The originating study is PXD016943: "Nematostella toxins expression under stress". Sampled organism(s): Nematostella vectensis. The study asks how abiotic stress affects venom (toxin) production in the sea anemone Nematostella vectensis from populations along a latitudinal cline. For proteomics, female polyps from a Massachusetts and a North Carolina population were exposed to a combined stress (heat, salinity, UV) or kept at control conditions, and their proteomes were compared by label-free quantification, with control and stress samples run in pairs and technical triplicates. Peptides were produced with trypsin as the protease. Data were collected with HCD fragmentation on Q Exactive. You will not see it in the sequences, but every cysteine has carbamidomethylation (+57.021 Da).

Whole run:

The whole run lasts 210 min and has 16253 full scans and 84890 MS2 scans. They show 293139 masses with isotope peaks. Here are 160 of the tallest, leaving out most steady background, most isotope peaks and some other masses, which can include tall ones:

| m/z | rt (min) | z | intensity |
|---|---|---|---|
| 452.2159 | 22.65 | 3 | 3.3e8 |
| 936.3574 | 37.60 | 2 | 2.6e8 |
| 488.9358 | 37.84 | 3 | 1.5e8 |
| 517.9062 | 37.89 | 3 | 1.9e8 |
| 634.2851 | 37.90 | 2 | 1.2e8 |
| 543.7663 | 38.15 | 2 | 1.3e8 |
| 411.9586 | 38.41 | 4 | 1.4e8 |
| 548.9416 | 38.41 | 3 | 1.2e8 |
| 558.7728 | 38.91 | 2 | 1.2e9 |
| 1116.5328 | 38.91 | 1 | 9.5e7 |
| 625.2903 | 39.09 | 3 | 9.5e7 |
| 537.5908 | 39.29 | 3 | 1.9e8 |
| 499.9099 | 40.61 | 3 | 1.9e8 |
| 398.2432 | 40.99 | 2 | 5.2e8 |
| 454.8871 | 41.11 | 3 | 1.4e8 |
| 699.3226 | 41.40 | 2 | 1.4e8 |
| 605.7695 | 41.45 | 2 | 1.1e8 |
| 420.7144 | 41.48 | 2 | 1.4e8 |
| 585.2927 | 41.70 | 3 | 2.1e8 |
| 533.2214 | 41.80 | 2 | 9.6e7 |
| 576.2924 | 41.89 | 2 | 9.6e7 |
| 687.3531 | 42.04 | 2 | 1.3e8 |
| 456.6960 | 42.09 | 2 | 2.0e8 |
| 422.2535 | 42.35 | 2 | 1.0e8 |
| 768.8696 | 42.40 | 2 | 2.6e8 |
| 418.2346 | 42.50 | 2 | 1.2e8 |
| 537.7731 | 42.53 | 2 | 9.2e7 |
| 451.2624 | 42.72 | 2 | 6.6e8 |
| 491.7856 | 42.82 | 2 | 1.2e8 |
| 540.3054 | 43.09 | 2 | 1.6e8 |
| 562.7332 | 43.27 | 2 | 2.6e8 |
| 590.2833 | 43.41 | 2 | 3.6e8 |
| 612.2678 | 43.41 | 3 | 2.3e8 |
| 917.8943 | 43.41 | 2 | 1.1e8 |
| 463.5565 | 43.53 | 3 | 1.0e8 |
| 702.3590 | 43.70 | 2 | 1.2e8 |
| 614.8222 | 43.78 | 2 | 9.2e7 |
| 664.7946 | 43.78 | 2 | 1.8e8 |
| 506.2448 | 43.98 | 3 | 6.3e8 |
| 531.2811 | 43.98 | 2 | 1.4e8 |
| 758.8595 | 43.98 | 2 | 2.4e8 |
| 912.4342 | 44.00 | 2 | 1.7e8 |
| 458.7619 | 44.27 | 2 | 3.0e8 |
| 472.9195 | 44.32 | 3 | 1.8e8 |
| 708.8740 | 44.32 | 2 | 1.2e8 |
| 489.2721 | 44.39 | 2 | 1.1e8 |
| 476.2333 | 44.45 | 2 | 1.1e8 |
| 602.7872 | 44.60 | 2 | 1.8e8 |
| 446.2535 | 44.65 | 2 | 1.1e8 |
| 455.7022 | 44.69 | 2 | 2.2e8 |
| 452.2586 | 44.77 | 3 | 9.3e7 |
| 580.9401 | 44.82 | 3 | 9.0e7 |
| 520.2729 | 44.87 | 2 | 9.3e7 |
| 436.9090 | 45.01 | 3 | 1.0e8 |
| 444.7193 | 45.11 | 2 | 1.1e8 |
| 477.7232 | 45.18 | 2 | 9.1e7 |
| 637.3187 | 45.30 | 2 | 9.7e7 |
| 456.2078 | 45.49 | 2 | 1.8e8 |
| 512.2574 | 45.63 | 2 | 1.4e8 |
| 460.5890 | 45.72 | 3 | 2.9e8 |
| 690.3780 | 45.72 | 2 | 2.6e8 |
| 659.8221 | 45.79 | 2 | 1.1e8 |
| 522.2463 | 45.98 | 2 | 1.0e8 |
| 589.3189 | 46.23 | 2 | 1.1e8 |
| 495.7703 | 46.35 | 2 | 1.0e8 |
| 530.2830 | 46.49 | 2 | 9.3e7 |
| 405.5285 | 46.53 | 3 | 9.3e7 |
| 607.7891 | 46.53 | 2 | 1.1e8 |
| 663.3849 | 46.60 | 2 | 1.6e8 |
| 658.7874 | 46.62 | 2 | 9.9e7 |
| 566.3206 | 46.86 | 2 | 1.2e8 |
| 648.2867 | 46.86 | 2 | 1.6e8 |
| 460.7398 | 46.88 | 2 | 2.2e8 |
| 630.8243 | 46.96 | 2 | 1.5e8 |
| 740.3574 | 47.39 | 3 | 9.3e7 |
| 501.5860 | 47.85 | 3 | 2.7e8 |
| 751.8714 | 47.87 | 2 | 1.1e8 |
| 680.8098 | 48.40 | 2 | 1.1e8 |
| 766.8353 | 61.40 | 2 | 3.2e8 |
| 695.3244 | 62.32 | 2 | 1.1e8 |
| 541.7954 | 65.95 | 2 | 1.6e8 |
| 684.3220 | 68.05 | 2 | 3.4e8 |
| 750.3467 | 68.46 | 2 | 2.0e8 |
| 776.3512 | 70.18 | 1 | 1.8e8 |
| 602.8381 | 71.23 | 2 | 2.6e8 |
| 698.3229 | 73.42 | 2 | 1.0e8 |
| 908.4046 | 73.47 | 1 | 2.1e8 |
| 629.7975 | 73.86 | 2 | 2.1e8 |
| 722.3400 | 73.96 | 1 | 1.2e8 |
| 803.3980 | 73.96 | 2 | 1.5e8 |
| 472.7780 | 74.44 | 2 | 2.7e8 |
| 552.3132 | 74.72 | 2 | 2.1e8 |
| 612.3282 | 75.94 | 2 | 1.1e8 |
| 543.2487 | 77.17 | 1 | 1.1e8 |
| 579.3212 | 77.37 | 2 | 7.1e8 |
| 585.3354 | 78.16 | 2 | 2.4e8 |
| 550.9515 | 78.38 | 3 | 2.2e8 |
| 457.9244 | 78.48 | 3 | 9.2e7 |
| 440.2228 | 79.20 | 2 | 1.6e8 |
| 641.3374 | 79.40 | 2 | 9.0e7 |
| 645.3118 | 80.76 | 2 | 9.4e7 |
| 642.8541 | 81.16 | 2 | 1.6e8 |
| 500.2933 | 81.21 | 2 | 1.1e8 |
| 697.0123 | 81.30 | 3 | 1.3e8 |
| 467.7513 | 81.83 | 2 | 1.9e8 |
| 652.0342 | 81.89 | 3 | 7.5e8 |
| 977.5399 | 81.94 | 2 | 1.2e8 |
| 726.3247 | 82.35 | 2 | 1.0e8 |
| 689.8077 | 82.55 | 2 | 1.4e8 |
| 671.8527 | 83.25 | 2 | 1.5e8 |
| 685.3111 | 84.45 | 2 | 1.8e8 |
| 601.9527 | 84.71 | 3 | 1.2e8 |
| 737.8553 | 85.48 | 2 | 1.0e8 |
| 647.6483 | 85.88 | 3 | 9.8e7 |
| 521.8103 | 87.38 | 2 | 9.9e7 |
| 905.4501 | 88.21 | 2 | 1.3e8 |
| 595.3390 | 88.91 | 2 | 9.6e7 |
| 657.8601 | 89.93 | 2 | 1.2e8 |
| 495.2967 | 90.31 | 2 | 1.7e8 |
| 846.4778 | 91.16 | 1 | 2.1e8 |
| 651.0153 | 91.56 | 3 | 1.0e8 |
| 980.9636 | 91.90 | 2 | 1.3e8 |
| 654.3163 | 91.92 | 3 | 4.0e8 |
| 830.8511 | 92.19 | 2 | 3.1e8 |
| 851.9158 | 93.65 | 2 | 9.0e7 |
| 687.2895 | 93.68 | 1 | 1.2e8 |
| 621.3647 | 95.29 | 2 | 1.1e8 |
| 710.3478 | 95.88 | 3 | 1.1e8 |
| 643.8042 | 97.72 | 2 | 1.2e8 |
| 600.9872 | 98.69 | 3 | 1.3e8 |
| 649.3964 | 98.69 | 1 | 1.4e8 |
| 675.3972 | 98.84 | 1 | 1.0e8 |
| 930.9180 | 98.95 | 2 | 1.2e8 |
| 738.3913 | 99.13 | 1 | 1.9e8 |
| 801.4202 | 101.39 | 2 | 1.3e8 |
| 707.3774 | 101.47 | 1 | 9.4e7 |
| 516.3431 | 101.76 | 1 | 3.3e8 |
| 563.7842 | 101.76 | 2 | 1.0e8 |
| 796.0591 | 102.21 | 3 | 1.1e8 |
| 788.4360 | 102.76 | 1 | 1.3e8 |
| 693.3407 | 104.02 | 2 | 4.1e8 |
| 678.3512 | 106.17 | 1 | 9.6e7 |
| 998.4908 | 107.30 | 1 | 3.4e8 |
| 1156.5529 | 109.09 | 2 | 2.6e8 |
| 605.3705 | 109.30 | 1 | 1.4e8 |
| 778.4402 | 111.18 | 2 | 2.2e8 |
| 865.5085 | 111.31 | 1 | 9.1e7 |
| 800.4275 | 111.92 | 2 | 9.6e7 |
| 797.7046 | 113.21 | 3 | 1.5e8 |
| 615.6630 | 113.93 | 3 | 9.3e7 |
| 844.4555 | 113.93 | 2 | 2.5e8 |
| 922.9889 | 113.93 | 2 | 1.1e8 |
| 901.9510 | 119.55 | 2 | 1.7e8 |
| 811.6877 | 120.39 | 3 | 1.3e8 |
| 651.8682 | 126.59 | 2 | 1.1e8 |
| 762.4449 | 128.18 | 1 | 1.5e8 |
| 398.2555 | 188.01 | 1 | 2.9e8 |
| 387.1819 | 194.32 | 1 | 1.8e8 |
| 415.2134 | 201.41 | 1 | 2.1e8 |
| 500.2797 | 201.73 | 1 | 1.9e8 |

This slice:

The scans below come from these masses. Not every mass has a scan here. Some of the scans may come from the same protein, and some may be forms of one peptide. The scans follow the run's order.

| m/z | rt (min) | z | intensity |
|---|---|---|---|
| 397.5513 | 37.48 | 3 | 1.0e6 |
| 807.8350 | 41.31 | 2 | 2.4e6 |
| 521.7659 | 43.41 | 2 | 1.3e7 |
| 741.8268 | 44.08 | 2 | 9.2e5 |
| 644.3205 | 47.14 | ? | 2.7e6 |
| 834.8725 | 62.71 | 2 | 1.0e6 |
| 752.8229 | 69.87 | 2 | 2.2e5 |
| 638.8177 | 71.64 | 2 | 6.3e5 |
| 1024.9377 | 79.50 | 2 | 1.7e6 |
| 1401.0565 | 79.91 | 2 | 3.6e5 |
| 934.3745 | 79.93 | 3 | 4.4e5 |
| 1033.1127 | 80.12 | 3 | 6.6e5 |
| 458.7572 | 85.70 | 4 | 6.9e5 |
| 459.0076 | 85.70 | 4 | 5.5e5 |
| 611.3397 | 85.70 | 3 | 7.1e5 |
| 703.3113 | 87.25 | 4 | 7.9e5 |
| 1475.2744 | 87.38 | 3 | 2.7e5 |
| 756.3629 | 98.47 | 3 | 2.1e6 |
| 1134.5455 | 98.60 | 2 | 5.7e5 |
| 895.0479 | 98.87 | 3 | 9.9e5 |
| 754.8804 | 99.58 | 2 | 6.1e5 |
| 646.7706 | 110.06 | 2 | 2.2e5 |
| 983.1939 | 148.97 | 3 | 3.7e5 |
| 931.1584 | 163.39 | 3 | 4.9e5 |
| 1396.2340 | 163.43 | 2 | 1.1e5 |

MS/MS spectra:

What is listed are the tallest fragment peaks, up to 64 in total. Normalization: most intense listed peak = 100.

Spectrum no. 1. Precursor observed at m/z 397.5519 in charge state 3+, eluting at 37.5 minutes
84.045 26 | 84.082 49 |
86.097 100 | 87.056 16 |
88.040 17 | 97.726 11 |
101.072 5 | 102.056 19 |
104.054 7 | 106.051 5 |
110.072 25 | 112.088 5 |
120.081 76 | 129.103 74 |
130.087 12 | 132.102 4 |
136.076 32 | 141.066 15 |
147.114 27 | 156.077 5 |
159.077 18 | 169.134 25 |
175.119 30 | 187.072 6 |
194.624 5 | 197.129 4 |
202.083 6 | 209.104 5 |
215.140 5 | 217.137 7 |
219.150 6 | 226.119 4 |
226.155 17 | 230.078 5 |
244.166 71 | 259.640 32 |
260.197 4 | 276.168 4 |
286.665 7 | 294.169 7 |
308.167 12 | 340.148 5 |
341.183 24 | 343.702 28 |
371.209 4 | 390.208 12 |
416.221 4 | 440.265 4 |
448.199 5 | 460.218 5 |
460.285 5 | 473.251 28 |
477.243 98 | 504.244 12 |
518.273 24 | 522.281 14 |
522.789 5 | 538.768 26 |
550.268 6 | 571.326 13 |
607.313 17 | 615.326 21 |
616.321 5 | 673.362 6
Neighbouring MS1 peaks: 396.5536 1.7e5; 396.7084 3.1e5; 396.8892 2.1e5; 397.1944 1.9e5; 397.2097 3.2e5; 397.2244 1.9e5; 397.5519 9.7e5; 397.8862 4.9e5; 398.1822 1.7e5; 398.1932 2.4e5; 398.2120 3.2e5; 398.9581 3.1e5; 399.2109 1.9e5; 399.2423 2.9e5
Possible peptides:
#1 FVRDPVSNTR (prob. 99%)
Peak identities:
immonium N	87.06
immonium D	88.04
immonium R-NH3	112.09
immonium F	120.08
y1	175.12
a2	219.15
b4²⁺	259.64
y2	276.17
b5²⁺	308.17
y3	390.21
y4-NH3	460.22
y4	477.24
b4	518.27
y9²⁺	522.28
b5	615.33
y6	673.36

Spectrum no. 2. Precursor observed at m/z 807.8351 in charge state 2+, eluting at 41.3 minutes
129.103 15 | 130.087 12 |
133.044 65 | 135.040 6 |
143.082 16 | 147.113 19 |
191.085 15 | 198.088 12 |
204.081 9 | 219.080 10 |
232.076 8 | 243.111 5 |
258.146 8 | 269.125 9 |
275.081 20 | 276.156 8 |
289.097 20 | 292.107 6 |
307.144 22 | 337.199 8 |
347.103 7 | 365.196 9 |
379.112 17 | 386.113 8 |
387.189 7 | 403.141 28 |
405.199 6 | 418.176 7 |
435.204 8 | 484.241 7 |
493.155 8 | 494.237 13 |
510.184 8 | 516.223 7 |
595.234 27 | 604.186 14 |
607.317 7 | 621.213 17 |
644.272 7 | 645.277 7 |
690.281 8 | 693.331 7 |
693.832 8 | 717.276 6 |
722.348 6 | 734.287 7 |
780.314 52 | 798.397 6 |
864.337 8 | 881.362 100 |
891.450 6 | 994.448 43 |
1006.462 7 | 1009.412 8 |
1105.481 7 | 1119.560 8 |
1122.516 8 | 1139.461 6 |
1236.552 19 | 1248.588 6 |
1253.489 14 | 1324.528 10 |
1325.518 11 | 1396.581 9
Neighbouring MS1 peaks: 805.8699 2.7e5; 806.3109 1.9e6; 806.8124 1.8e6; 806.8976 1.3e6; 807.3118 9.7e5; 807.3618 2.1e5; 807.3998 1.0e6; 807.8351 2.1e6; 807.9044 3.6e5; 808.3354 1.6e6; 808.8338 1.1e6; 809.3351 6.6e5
Possible peptides:
#1 SMCNQITGQCQCK (prob. 99%)
Peak identities:
y1-H2O	129.10
y1-NH3	130.09
immonium C(cam)	133.04
y1	147.11
a2	191.09
b2	219.08
NQ internal	243.11
CN internal	275.08
QC internal	289.10
y2	307.14
b3	379.11
CNQ internal	403.14
y3-NH3	418.18
y3	435.20
b4	493.16
CNQI internal	516.22
y4	595.23
b5-NH3	604.19
b5	621.21
y11-NH3²⁺	690.28
b6-NH3	717.28
y6	780.31
y7-NH3	864.34
y7	881.36
y8	994.45
y9-NH3	1105.48
y9	1122.52
y10	1236.55
y11	1396.58

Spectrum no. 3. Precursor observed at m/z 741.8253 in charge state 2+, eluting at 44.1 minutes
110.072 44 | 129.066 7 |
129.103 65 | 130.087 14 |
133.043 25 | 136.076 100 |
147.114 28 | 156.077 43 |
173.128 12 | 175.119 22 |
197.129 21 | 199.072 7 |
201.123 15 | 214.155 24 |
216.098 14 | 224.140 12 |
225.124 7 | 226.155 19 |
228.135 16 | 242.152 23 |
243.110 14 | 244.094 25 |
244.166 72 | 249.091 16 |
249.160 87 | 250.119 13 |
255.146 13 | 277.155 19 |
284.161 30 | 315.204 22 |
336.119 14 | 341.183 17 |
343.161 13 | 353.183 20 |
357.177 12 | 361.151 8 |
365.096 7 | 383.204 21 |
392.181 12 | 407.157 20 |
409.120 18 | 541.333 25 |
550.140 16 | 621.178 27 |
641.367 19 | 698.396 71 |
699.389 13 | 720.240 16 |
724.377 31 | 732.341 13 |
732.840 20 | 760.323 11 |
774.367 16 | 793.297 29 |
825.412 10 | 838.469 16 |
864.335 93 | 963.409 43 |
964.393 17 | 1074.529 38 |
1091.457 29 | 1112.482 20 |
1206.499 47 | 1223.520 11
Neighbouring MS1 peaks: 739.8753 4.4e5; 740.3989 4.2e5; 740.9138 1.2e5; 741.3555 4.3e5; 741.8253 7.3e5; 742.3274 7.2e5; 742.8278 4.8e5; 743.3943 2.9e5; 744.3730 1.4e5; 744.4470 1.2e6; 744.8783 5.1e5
Possible peptides:
#1 IYDGAVACNCDPK (prob. 99%)
Peak identities:
y1-H2O	129.10
y1-NH3	130.09
immonium C(cam)	133.04
immonium Y	136.08
y1	147.11
y2-H2O	226.16
GAV internal	228.14
AVA internal	242.15
DGA internal	244.09
y2	244.17
a2	249.16
b2	277.16
YDG internal	336.12
y3-H2O	341.18
DGAV internal	343.16
b3	392.18
YDGA internal	407.16
CNCD internal	550.14
y6	793.30
y7	864.34
y8	963.41
y10	1091.46
y11	1206.50

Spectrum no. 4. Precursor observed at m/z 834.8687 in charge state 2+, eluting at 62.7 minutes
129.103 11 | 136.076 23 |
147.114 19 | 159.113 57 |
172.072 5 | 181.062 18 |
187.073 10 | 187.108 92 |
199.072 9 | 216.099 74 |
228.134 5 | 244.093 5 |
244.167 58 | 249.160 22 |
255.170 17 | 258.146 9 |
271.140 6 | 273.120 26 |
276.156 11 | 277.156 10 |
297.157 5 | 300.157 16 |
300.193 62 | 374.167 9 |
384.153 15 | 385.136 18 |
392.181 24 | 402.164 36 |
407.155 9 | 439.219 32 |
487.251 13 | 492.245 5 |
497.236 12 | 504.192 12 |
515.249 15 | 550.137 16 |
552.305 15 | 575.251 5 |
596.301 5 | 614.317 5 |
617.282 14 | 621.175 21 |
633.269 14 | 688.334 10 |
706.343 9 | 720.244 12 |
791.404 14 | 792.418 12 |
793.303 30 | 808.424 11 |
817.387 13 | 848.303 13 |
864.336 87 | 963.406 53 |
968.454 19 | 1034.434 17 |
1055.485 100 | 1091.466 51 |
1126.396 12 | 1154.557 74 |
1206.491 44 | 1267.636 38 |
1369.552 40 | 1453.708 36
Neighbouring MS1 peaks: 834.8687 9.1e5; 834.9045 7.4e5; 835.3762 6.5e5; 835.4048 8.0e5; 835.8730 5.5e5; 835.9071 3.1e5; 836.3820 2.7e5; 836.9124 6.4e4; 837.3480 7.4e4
Relative to scan 3, the neutral mass is about 186.09 Da heavier. Shared peaks include scan 3's y1, y2, y6, y7, y8, y10 and y11.
Possible peptides:
#1 SVIYDGAVACNCDPK (prob. 90%)
Peak identities:
y1-H2O	129.10
immonium Y	136.08
y1	147.11
a2	159.11
b2	187.11
GAV internal	228.13
DGA internal	244.09
y2	244.17
IY-CO internal	249.16
IY internal	277.16
b3	300.19
IYD internal	392.18
YDGA internal	407.16
CNCD internal	550.14
y5	633.27
b7-H2O	688.33
b7	706.34
y6	793.30
y7	864.34
y8	963.41
y9	1034.43
y10	1091.47
y11	1206.49
y12	1369.55

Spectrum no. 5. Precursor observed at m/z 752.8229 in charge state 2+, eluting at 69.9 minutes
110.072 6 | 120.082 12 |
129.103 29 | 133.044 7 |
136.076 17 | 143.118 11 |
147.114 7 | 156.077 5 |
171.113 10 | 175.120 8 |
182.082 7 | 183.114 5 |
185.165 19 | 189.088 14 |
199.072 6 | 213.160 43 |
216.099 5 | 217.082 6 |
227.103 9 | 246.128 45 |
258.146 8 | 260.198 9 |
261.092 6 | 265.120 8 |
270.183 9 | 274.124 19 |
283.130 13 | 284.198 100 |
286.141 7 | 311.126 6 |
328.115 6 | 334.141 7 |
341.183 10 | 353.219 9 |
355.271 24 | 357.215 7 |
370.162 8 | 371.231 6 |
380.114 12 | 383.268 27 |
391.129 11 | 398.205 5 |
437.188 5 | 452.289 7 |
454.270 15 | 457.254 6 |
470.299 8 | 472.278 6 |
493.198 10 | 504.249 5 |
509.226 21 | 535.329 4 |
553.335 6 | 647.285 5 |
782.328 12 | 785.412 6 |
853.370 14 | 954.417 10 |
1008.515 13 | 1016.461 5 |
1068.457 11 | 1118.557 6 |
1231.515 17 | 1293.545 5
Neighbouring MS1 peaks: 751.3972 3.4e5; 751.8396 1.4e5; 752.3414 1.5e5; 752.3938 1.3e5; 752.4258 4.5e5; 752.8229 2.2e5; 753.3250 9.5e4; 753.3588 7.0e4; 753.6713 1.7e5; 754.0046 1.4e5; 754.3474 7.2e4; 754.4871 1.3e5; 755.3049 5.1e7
Possible peptides:
#1 CLYNTAGFNCER (prob. 99%)
Peak identities:
immonium F	120.08
a1	133.04
immonium Y	136.08
y1	175.12
a2	246.13
b2	274.12
b3	437.19
y6	782.33
y7	853.37
y8	954.42
y9	1068.46
y10	1231.52

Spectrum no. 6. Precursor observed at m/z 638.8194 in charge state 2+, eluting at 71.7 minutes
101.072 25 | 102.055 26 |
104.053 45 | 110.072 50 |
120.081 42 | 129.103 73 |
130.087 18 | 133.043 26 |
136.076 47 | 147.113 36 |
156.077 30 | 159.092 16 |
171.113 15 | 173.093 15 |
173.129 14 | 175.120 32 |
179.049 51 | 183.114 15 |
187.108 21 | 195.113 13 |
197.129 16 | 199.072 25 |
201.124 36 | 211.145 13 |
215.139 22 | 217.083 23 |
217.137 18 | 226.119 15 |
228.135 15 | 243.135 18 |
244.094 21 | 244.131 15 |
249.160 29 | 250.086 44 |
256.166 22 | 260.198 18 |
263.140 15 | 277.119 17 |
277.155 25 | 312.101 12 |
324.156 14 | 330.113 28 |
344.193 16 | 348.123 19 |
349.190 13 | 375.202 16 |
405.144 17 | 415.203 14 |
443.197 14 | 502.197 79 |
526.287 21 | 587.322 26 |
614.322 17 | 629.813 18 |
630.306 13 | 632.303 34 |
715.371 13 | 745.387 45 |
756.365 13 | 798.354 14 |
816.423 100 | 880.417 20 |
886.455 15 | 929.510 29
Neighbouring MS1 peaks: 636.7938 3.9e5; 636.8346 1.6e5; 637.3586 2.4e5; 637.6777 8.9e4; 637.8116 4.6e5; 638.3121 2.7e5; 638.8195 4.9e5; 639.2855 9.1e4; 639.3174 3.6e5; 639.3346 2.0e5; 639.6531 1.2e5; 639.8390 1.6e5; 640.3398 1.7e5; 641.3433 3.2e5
Possible peptides:
#1 ESMIALQEAER (prob. 99%)
Peak identities:
immonium Q	101.07
a1	102.06
immonium M	104.05
y1	175.12
b2-H2O	199.07
b2	217.08
b3-H2O	330.11
b3	348.12
y3	375.20
b4-H2O	443.20
precursor-H2O²⁺	629.81
precursor-NH3²⁺	630.31
y5	632.30
y6	745.39
b7-NH3	756.37
y7	816.42
y8	929.51

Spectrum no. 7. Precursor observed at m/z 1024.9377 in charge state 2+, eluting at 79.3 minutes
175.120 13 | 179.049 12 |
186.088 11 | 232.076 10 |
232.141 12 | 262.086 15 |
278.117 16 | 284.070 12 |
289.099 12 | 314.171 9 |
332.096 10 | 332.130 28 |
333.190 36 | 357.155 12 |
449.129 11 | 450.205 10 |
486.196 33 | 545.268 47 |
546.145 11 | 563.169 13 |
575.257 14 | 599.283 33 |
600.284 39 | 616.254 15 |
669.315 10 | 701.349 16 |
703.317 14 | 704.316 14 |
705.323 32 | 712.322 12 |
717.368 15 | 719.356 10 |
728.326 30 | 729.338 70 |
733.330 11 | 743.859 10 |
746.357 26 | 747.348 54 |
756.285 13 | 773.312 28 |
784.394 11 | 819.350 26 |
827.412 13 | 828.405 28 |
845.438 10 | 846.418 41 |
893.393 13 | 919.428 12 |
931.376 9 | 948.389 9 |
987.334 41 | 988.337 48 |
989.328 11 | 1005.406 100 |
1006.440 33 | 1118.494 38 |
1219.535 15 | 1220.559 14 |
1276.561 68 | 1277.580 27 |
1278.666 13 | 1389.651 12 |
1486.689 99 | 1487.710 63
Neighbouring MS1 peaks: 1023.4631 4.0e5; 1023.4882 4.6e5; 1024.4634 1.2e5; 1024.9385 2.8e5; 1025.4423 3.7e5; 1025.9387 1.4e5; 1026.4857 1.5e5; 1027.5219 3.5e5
Possible peptides:
#1 ACGCNPLGTIGECNPDTGR (prob. 99%)
Peak identities:
y1	175.12
b2	232.08
y2	232.14
b3	289.10
y3	333.19
b4	449.13
y5	545.27
b5-NH3	546.15
b5	563.17
y14²⁺	743.86
b7-NH3	756.29
b7	773.31
y7	819.35
b9	931.38
y8	948.39
y9	1005.41
y10	1118.49
y11	1219.54
y12	1276.56
y13	1389.65
y14	1486.69

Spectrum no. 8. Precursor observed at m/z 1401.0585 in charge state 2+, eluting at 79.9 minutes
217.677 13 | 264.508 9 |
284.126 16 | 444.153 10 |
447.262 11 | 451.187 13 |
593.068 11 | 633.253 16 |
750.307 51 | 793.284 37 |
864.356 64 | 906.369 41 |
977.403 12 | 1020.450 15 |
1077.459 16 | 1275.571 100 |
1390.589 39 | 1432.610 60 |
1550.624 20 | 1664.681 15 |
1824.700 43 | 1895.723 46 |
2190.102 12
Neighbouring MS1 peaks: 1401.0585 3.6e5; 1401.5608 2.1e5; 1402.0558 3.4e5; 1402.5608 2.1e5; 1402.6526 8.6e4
Possible peptides:
#1 FSDPDACIACNCDPTGGVNGGECEAK (prob. 90%)
Peak identities:
PDA internal	284.13
PDAC internal	444.15
b6	633.25
y7	750.31
b7	793.28
y8	864.36
b8	906.37
b9	977.40
y10	1020.45
y11	1077.46
y13	1275.57
y14	1390.59
y15	1550.62
y16	1664.68
y17	1824.70
y18	1895.72

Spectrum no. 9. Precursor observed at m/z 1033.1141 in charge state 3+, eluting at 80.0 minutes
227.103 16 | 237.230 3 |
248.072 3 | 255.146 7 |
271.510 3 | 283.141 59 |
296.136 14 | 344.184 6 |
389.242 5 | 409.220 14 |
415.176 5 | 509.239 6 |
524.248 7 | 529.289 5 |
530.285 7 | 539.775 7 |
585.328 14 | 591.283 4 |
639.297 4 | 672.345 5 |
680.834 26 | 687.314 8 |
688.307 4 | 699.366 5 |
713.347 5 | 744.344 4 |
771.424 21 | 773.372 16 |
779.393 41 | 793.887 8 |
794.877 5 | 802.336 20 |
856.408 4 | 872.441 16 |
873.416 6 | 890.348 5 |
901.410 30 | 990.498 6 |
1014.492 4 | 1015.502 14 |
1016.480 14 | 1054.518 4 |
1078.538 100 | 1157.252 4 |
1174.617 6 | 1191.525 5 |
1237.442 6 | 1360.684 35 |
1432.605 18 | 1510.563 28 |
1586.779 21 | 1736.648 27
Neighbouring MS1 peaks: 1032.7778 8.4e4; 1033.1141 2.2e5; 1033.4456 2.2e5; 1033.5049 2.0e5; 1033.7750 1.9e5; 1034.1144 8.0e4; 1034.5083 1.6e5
Possible peptides:
#1 GSCSCYGHAEQCLPEPGQPTTPGMVYGR via the M+1 peak (prob. 60%)
Peak identities:
PE internal	227.10
SC internal	248.07
PGQ internal	283.14
PEPGQ internal	509.24
y10²⁺	539.78
y13²⁺	680.83
y7	779.39
y15²⁺	793.89
y10	1078.54
b11	1237.44
y13	1360.68
b13	1510.56
y15	1586.78
b15	1736.65

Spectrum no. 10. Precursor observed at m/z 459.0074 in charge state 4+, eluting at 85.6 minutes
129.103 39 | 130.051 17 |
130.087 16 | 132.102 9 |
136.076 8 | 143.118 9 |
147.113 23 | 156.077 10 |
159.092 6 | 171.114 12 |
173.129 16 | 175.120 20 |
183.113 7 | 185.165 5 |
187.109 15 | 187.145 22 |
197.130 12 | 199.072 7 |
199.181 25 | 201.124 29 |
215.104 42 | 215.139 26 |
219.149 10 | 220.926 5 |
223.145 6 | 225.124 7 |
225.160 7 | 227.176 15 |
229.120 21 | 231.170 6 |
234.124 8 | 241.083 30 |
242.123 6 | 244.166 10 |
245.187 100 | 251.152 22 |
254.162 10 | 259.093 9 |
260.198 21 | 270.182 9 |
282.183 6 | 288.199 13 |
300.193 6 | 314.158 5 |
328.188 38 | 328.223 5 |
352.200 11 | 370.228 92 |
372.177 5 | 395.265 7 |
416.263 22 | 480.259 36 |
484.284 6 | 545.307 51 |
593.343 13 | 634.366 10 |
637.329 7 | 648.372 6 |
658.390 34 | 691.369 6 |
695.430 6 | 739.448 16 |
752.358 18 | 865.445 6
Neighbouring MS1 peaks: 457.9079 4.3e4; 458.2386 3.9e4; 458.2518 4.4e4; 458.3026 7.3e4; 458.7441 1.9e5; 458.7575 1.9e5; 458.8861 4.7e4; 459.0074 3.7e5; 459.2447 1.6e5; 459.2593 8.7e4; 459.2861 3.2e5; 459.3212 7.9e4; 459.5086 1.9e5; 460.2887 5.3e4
Possible peptides:
#1 LHTLGDDLLDPRPEIK via the M+1 peak (prob. 99%)
Peak identities:
y1-H2O	129.10
y1-NH3	130.09
y1	147.11
b2	251.15
y2	260.20
b3	352.20
y6²⁺	370.23
PRPE internal	480.26
y8²⁺	484.28
PRPEI internal	593.34
b6	637.33
y6	739.45
b7	752.36
b8	865.45

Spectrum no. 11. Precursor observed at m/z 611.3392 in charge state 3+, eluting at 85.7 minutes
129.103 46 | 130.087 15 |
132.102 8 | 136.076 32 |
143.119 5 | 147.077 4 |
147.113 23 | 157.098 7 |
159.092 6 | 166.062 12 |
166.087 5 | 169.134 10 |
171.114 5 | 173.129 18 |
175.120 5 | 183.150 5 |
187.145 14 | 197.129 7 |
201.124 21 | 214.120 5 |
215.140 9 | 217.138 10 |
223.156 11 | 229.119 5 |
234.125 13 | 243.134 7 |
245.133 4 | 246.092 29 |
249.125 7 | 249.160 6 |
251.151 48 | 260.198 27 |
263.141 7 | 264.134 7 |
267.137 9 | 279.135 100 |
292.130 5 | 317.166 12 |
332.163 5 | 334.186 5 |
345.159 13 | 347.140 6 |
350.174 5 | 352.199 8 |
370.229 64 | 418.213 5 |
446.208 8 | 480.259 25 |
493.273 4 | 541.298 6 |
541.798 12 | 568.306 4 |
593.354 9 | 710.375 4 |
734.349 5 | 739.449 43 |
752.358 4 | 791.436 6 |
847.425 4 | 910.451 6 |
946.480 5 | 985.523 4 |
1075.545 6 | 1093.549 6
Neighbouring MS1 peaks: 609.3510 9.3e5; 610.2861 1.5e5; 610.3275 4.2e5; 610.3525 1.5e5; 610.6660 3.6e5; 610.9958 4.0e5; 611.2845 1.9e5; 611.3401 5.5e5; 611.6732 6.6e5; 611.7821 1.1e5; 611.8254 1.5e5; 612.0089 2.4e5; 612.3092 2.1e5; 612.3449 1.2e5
Possible peptides:
#1 LHTLGDDLLDPRPEIK (prob. 90%)
Peak identities:
y1-H2O	129.10
y1-NH3	130.09
y1	147.11
a2	223.16
b2	251.15
y2	260.20
b3-H2O	334.19
b3	352.20
y6²⁺	370.23
PRPE internal	480.26
b7-H2O	734.35
y6	739.45
b7	752.36
y14²⁺	791.44
b10-H2O	1075.55
b10	1093.55

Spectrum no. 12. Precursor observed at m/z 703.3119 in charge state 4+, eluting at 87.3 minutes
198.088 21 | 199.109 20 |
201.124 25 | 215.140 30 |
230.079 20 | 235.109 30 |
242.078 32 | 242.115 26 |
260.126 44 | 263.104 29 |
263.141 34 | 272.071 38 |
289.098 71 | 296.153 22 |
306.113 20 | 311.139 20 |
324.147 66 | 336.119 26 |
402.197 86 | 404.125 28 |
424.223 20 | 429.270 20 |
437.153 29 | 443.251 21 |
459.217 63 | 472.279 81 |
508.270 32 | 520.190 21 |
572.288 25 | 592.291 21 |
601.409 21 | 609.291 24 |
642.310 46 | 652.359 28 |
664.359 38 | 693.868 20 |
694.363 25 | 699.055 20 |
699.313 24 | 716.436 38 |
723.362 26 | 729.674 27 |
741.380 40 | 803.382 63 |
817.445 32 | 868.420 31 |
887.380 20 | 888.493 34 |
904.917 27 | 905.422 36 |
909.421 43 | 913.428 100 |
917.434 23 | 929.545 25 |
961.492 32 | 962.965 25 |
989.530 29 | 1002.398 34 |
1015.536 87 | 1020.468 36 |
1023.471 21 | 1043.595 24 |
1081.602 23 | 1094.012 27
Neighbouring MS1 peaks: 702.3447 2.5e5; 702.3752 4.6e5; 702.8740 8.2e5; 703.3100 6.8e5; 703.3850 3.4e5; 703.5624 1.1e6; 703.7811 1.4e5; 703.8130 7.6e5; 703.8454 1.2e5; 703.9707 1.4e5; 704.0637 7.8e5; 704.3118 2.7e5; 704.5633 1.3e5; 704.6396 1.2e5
Possible peptides:
#1 CQDGYFDVPWRPADADNPNECRK (prob. 90%)
Peak identities:
b2-NH3	272.07
b2	289.10
DGY internal	336.12
y6²⁺	402.20
b3	404.13
y7²⁺	459.22
y4	592.29
y15³⁺	609.29
y16³⁺	642.31
precursor-NH3⁴⁺	699.06
PWRPAD internal	723.36
y18³⁺	729.67
y6	803.38
y15-NH3²⁺	904.92
y15-NH3²⁺+i	905.42
y15²⁺	913.43
y7	917.43
y16²⁺	962.97
y17²⁺	1020.47
y18²⁺	1094.01

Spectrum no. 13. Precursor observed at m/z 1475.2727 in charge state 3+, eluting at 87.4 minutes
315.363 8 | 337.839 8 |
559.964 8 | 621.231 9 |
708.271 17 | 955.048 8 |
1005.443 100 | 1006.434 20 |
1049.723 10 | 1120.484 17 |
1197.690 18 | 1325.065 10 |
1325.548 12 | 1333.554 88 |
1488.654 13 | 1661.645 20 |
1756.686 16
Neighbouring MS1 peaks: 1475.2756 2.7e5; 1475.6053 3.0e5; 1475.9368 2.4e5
Possible peptides:
#1 QCEECADGYYGNPLVPGGSCKPCSCNNNIDPTVSGNCDR via the M+2 peak (prob. 55%)
Peak identities:
y5	621.23
y6	708.27
y9	1005.44
y10	1120.48
y24²⁺	1333.55
b15	1756.69

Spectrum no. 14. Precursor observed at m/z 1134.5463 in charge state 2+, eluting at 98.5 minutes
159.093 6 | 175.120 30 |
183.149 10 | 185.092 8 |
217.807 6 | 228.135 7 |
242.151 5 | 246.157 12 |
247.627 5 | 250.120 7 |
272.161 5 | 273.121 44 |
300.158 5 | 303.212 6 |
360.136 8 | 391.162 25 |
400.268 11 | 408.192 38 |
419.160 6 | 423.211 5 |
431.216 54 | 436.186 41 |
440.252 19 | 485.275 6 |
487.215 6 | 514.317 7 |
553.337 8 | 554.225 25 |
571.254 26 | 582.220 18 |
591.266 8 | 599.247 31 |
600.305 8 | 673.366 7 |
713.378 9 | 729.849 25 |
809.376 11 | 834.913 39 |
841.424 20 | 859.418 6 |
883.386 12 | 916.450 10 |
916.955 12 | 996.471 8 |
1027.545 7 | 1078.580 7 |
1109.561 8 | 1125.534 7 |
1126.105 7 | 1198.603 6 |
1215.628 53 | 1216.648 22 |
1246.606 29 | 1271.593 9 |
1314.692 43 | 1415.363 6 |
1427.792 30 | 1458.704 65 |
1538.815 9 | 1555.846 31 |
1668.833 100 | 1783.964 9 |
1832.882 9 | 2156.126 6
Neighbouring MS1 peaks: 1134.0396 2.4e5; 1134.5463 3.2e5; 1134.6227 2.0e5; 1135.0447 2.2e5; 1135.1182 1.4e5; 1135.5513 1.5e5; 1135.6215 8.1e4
Possible peptides:
#1 TGNYYPLPDHLIYESEEAR via the M+1 peak (prob. 99%)
Peak identities:
y1	175.12
y2	246.16
b3	273.12
a4	408.19
b4-NH3	419.16
b4	436.19
y4-NH3	487.22
b10-NH3²⁺	571.25
b5-NH3	582.22
y5	591.27
b5	599.25
PLPDHL internal	673.37
y12²⁺	729.85
b7	809.38
y14²⁺	834.91
y7	883.39
y15²⁺	916.45
y15²⁺+i	916.96
y8	996.47
y9	1109.56
precursor-NH3²⁺	1125.53
y10	1246.61
b11	1271.59
y12	1458.70
y14	1668.83

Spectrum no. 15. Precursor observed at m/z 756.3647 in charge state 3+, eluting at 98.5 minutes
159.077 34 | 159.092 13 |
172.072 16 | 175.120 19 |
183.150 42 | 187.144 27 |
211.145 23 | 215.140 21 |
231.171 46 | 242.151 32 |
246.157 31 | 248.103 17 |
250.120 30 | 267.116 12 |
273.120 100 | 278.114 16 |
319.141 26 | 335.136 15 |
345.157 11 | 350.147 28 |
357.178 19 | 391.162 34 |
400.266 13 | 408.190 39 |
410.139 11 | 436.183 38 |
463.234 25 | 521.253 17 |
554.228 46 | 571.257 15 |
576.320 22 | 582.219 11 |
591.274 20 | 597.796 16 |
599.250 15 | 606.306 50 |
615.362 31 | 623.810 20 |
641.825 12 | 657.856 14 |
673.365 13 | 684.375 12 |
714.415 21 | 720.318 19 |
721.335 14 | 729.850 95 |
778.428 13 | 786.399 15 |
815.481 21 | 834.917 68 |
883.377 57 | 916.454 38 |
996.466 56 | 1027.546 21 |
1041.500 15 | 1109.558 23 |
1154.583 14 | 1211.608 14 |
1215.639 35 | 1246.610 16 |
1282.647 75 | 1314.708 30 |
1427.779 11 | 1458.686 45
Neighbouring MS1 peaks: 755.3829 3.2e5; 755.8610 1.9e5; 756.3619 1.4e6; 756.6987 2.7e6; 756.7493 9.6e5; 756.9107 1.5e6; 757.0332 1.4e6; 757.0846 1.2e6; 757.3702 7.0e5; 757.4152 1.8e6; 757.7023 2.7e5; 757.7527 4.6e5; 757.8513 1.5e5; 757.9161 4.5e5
Possible peptides:
#1 TGNYYPLPDHLIYESEEAR (prob. 99%)
Peak identities:
b2	159.08
GN internal	172.07
y1	175.12
PL-CO internal	183.15
PL internal	211.15
y2	246.16
NY-CO internal	250.12
b3	273.12
NY internal	278.11
GNY internal	335.14
PDH internal	350.15
a4	408.19
b4	436.18
LPDH internal	463.23
b10-NH3²⁺	571.26
PDHLI internal	576.32
b5-NH3	582.22
y5	591.27
b5	599.25
y10²⁺	623.81
PLPDHL internal	673.37
y6	720.32
y12-NH3²⁺	721.34
y12²⁺	729.85
y13²⁺	786.40
y14²⁺	834.92
y7	883.38
y15²⁺	916.45
y8	996.47
y9	1109.56
y10	1246.61
y12	1458.69
Probably co-isolated: LTGNVDIQIVGDDLTVTNPKR, 3+, precursor 756.75. Ions: b2 215.14, y3 400.27, y5 615.36, y7 815.48, y11 1215.64, y12 1314.71

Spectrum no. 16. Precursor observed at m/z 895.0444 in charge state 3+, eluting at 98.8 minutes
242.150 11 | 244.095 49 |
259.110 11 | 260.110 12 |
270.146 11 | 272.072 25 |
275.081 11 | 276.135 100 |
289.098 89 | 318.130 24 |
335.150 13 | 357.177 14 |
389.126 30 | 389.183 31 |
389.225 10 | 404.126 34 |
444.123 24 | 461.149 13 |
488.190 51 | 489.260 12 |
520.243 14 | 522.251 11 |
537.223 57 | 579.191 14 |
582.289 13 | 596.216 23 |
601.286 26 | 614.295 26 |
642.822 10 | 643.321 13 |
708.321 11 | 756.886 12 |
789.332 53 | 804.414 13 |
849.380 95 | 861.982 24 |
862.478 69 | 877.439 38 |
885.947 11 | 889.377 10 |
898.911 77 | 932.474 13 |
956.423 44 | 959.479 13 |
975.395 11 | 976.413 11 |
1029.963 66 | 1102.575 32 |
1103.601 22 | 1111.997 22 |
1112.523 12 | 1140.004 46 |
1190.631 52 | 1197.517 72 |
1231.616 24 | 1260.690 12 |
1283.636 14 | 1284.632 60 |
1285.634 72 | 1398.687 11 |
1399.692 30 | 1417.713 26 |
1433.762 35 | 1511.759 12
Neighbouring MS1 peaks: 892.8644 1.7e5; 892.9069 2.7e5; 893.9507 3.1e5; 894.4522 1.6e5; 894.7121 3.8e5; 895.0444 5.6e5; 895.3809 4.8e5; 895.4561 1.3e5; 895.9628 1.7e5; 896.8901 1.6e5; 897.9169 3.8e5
Possible peptides:
#1 CQDGYFDVPWRPADADNPNECR via the M+1 peak (prob. 90%)
Peak identities:
b2-NH3	272.07
b2	289.10
y2	335.15
b3	404.13
b4-NH3	444.12
b4	461.15
y6	789.33
y14²⁺	849.38
y15²⁺	898.91
y16²⁺	956.42
y8	975.40
y17²⁺	1029.96
y19²⁺	1140.00
y20²⁺	1197.52

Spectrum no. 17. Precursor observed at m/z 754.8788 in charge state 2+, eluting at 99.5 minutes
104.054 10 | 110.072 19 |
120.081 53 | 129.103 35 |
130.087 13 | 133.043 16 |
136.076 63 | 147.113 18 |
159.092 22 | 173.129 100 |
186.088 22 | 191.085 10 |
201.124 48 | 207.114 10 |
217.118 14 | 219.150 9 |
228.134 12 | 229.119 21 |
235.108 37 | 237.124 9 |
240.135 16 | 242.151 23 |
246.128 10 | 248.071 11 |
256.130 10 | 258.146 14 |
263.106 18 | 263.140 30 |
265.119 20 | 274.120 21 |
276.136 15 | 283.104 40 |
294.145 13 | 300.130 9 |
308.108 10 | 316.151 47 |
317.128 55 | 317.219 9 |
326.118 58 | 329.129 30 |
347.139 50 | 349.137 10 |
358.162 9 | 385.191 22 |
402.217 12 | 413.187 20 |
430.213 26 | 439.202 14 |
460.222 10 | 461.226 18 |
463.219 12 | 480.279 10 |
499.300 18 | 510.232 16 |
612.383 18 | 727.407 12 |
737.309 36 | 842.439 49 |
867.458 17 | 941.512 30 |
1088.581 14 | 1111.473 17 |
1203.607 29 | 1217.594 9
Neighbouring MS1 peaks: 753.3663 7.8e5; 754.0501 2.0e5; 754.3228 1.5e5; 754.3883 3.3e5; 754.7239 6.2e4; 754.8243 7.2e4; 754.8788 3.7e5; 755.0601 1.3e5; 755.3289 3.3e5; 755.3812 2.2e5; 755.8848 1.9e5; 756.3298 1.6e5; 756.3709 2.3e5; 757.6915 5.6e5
Possible peptides: no reliable match

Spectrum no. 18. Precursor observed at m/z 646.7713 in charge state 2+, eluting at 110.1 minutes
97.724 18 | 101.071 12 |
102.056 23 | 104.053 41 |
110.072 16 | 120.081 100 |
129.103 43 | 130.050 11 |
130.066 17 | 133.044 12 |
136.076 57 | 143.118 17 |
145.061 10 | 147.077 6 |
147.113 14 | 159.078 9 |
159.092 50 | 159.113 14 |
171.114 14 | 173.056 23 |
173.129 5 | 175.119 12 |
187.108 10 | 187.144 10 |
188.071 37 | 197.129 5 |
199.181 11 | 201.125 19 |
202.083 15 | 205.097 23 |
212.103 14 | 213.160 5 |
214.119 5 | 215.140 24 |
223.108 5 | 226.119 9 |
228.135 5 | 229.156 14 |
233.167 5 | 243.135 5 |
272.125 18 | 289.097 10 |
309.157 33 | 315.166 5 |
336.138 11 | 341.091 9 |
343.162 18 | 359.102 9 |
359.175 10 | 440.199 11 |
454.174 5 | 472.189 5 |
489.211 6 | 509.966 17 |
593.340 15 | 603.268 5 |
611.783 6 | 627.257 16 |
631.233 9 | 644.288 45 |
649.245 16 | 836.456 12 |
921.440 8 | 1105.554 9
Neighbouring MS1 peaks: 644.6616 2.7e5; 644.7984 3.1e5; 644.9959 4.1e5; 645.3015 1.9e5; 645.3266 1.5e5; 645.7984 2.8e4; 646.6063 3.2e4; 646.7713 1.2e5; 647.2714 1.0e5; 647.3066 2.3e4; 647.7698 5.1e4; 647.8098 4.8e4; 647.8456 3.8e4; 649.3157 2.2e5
Possible peptides:
#1 QCSLCPPNMW (prob. 99%)
Peak identities:
a1	101.07
immonium M	104.05
immonium C(cam)	133.04
immonium W	159.09
y1	205.10
b2	289.10
PPN internal	309.16
y2	336.14
b3-NH3	359.10
PPNM internal	440.20
b4-NH3	472.19
b4	489.21
y5-NH3	627.26
b5-H2O	631.23
y5	644.29
b5	649.25

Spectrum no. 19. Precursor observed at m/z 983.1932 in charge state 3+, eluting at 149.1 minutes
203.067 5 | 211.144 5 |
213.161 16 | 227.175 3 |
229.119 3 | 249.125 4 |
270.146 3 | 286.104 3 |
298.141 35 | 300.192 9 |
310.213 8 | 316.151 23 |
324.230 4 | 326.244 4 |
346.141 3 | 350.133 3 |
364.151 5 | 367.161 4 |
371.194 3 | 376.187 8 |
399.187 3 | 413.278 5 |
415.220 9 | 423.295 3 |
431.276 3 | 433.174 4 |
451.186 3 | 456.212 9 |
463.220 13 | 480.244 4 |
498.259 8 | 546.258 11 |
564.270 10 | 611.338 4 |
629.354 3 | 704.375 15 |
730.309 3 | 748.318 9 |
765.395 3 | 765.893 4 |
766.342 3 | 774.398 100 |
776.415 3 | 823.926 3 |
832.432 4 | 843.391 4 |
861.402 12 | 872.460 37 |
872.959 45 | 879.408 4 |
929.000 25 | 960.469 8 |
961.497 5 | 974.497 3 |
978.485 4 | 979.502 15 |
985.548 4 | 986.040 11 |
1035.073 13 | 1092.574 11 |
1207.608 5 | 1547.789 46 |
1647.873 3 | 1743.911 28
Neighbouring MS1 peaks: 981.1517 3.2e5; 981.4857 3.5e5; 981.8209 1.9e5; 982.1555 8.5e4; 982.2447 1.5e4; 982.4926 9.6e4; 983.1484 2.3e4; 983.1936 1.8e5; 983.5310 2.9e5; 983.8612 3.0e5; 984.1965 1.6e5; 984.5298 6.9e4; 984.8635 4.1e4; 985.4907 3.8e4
Possible peptides:
#1 DSIFTDSIVLLPVPGSVDIFQGSEGAKR (prob. 99%)
Peak identities:
b2	203.07
LP internal	211.14
IV internal	213.16
LL internal	227.18
DI internal	229.12
FT internal	249.13
b3-H2O	298.14
SIV internal	300.19
LPV internal	310.21
b3	316.15
LLP internal	324.23
IVL internal	326.24
FTD-H2O internal	346.14
FTD internal	364.15
DIF internal	376.19
SIVL internal	413.28
DSIV internal	415.22
VLLP internal	423.30
y4	431.28
FTDS internal	451.19
PGSVD internal	456.21
b4	463.22
b5-H2O	546.26
b5	564.27
y7	704.38
b7-H2O	748.32
y15-H2O²⁺	765.40
y15-NH3²⁺	765.89
y15²⁺	774.40
y16²⁺	823.93
y8	832.43
b8-H2O	861.40
y17²⁺	872.46
y17²⁺+i	872.96
b8	879.41
y18²⁺	929.00
b9-H2O	960.47
y9-H2O	961.50
b9	978.49
y9	979.50
y19²⁺	985.55
y20²⁺	1035.07
y10	1092.57
y11	1207.61
y15	1547.79
y17	1743.91

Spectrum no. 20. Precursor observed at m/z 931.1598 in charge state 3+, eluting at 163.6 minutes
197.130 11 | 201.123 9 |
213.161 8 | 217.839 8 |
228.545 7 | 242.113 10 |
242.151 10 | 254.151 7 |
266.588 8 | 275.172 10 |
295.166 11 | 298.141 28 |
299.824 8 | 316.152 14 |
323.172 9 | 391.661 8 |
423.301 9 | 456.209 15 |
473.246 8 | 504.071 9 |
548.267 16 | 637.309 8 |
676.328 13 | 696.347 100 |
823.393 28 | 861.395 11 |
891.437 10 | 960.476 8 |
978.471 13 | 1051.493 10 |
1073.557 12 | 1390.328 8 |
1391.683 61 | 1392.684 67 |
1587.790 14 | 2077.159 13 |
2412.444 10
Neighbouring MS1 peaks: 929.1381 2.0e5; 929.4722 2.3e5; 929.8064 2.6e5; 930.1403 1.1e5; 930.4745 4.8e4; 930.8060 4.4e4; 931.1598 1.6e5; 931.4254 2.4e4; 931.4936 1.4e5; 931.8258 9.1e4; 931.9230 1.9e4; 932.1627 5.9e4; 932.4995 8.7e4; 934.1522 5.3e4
Against scan 19, this peptide measures about 156.10 Da lighter. The peaks in common include scan 19's b3 and b9. Shifted by that mass: that scan's y4 to 275.17 (y3 here), y7 to 548.27 (y6 here), y8 to 676.33 (y7 here), y9 to 823.39 (y8 here), y11 to 1051.49 (y10 here).
Possible peptides:
#1 DSIFTDSIVLLPVPGSVDIFQGSEGAK (prob. 90%)
Peak identities:
PV internal	197.13
y2-NH3	201.12
IV internal	213.16
PGS internal	242.11
VPG internal	254.15
y3	275.17
b3-H2O	298.14
b3	316.15
PGSVD internal	456.21
y6	548.27
y7	676.33
y14²⁺	696.35
y8	823.39
b8-H2O	861.40
b9-H2O	960.48
b9	978.47
y10	1051.49
b10-H2O	1073.56
y14	1391.68
y14+i	1392.68
y16	1587.79

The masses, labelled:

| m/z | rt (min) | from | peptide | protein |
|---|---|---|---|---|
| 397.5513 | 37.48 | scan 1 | FVRDPVSNTR | Laminin subunit beta-1 (A7S9X8) |
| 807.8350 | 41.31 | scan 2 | SMCNQITGQCQCK | Laminin subunit beta-1 (A7S9X8) |
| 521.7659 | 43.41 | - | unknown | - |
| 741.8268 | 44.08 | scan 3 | IYDGAVACNCDPK | Laminin subunit beta-1 (A7S9X8) |
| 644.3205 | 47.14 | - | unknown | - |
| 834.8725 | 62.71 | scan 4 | SVIYDGAVACNCDPK | Laminin subunit beta-1 (A7S9X8) |
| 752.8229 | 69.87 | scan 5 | CLYNTAGFNCER | Laminin subunit beta-1 (A7S9X8) |
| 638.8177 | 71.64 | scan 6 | ESMIALQEAER | Laminin subunit beta-1 (A7S9X8) |
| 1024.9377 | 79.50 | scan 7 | ACGCNPLGTIGECNPDTGR | Laminin subunit beta-1 (A7S9X8) |
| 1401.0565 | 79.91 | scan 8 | FSDPDACIACNCDPTGGVNGGECEAK | Laminin subunit beta-1 (A7S9X8) |
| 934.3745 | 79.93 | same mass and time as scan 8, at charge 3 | FSDPDACIACNCDPTGGVNGGECEAK | Laminin subunit beta-1 (A7S9X8) |
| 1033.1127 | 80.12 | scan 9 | GSCSCYGHAEQCLPEPGQPTTPGMVYGR via the M+1 peak (uncertain) | Laminin subunit beta-1 (A7S9X8), if the peptide is right |
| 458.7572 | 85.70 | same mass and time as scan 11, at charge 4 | LHTLGDDLLDPRPEIK | Laminin subunit beta-1 (A7S9X8) |
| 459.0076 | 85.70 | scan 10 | LHTLGDDLLDPRPEIK via the M+1 peak | Laminin subunit beta-1 (A7S9X8) |
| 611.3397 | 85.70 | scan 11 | LHTLGDDLLDPRPEIK | Laminin subunit beta-1 (A7S9X8) |
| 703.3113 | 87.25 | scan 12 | CQDGYFDVPWRPADADNPNECRK | Laminin subunit beta-1 (A7S9X8) |
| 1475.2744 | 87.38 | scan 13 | QCEECADGYYGNPLVPGGSCKPCSCNNNIDPTVSGNCDR via the M+2 peak (uncertain) | Laminin subunit beta-1 (A7S9X8), if the peptide is right |
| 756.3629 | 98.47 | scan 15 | TGNYYPLPDHLIYESEEAR | Laminin subunit beta-1 (A7S9X8) |
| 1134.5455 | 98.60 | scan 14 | TGNYYPLPDHLIYESEEAR via the M+1 peak | Laminin subunit beta-1 (A7S9X8) |
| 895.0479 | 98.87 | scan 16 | CQDGYFDVPWRPADADNPNECR via the M+1 peak | Laminin subunit beta-1 (A7S9X8) |
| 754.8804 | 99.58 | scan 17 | unknown | - |
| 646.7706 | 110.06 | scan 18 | QCSLCPPNMW | Laminin subunit beta-1 (A7S9X8) |
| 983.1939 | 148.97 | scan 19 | DSIFTDSIVLLPVPGSVDIFQGSEGAKR | Laminin subunit beta-1 (A7S9X8) |
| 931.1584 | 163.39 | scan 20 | DSIFTDSIVLLPVPGSVDIFQGSEGAK | Laminin subunit beta-1 (A7S9X8) |
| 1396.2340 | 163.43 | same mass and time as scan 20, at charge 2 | DSIFTDSIVLLPVPGSVDIFQGSEGAK | Laminin subunit beta-1 (A7S9X8) |

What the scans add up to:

- Scans 1, 2, 3, 4, 5, 6, 7, 8, 10, 11, 12, 14, 15, 16, 18, 19 and 20: 15 peptides of Laminin subunit beta-1 (NEMVEDRAFT_v1g187372, A7S9X8). These scans cover residues 226-241, 297-319, 374-399, 442-460, 527-545, 669-706, 742-756, 833-842, 985-996, 1075-1087 and 1654-1664 of its 1759 residues. Scans 9 and 13 may belong here too.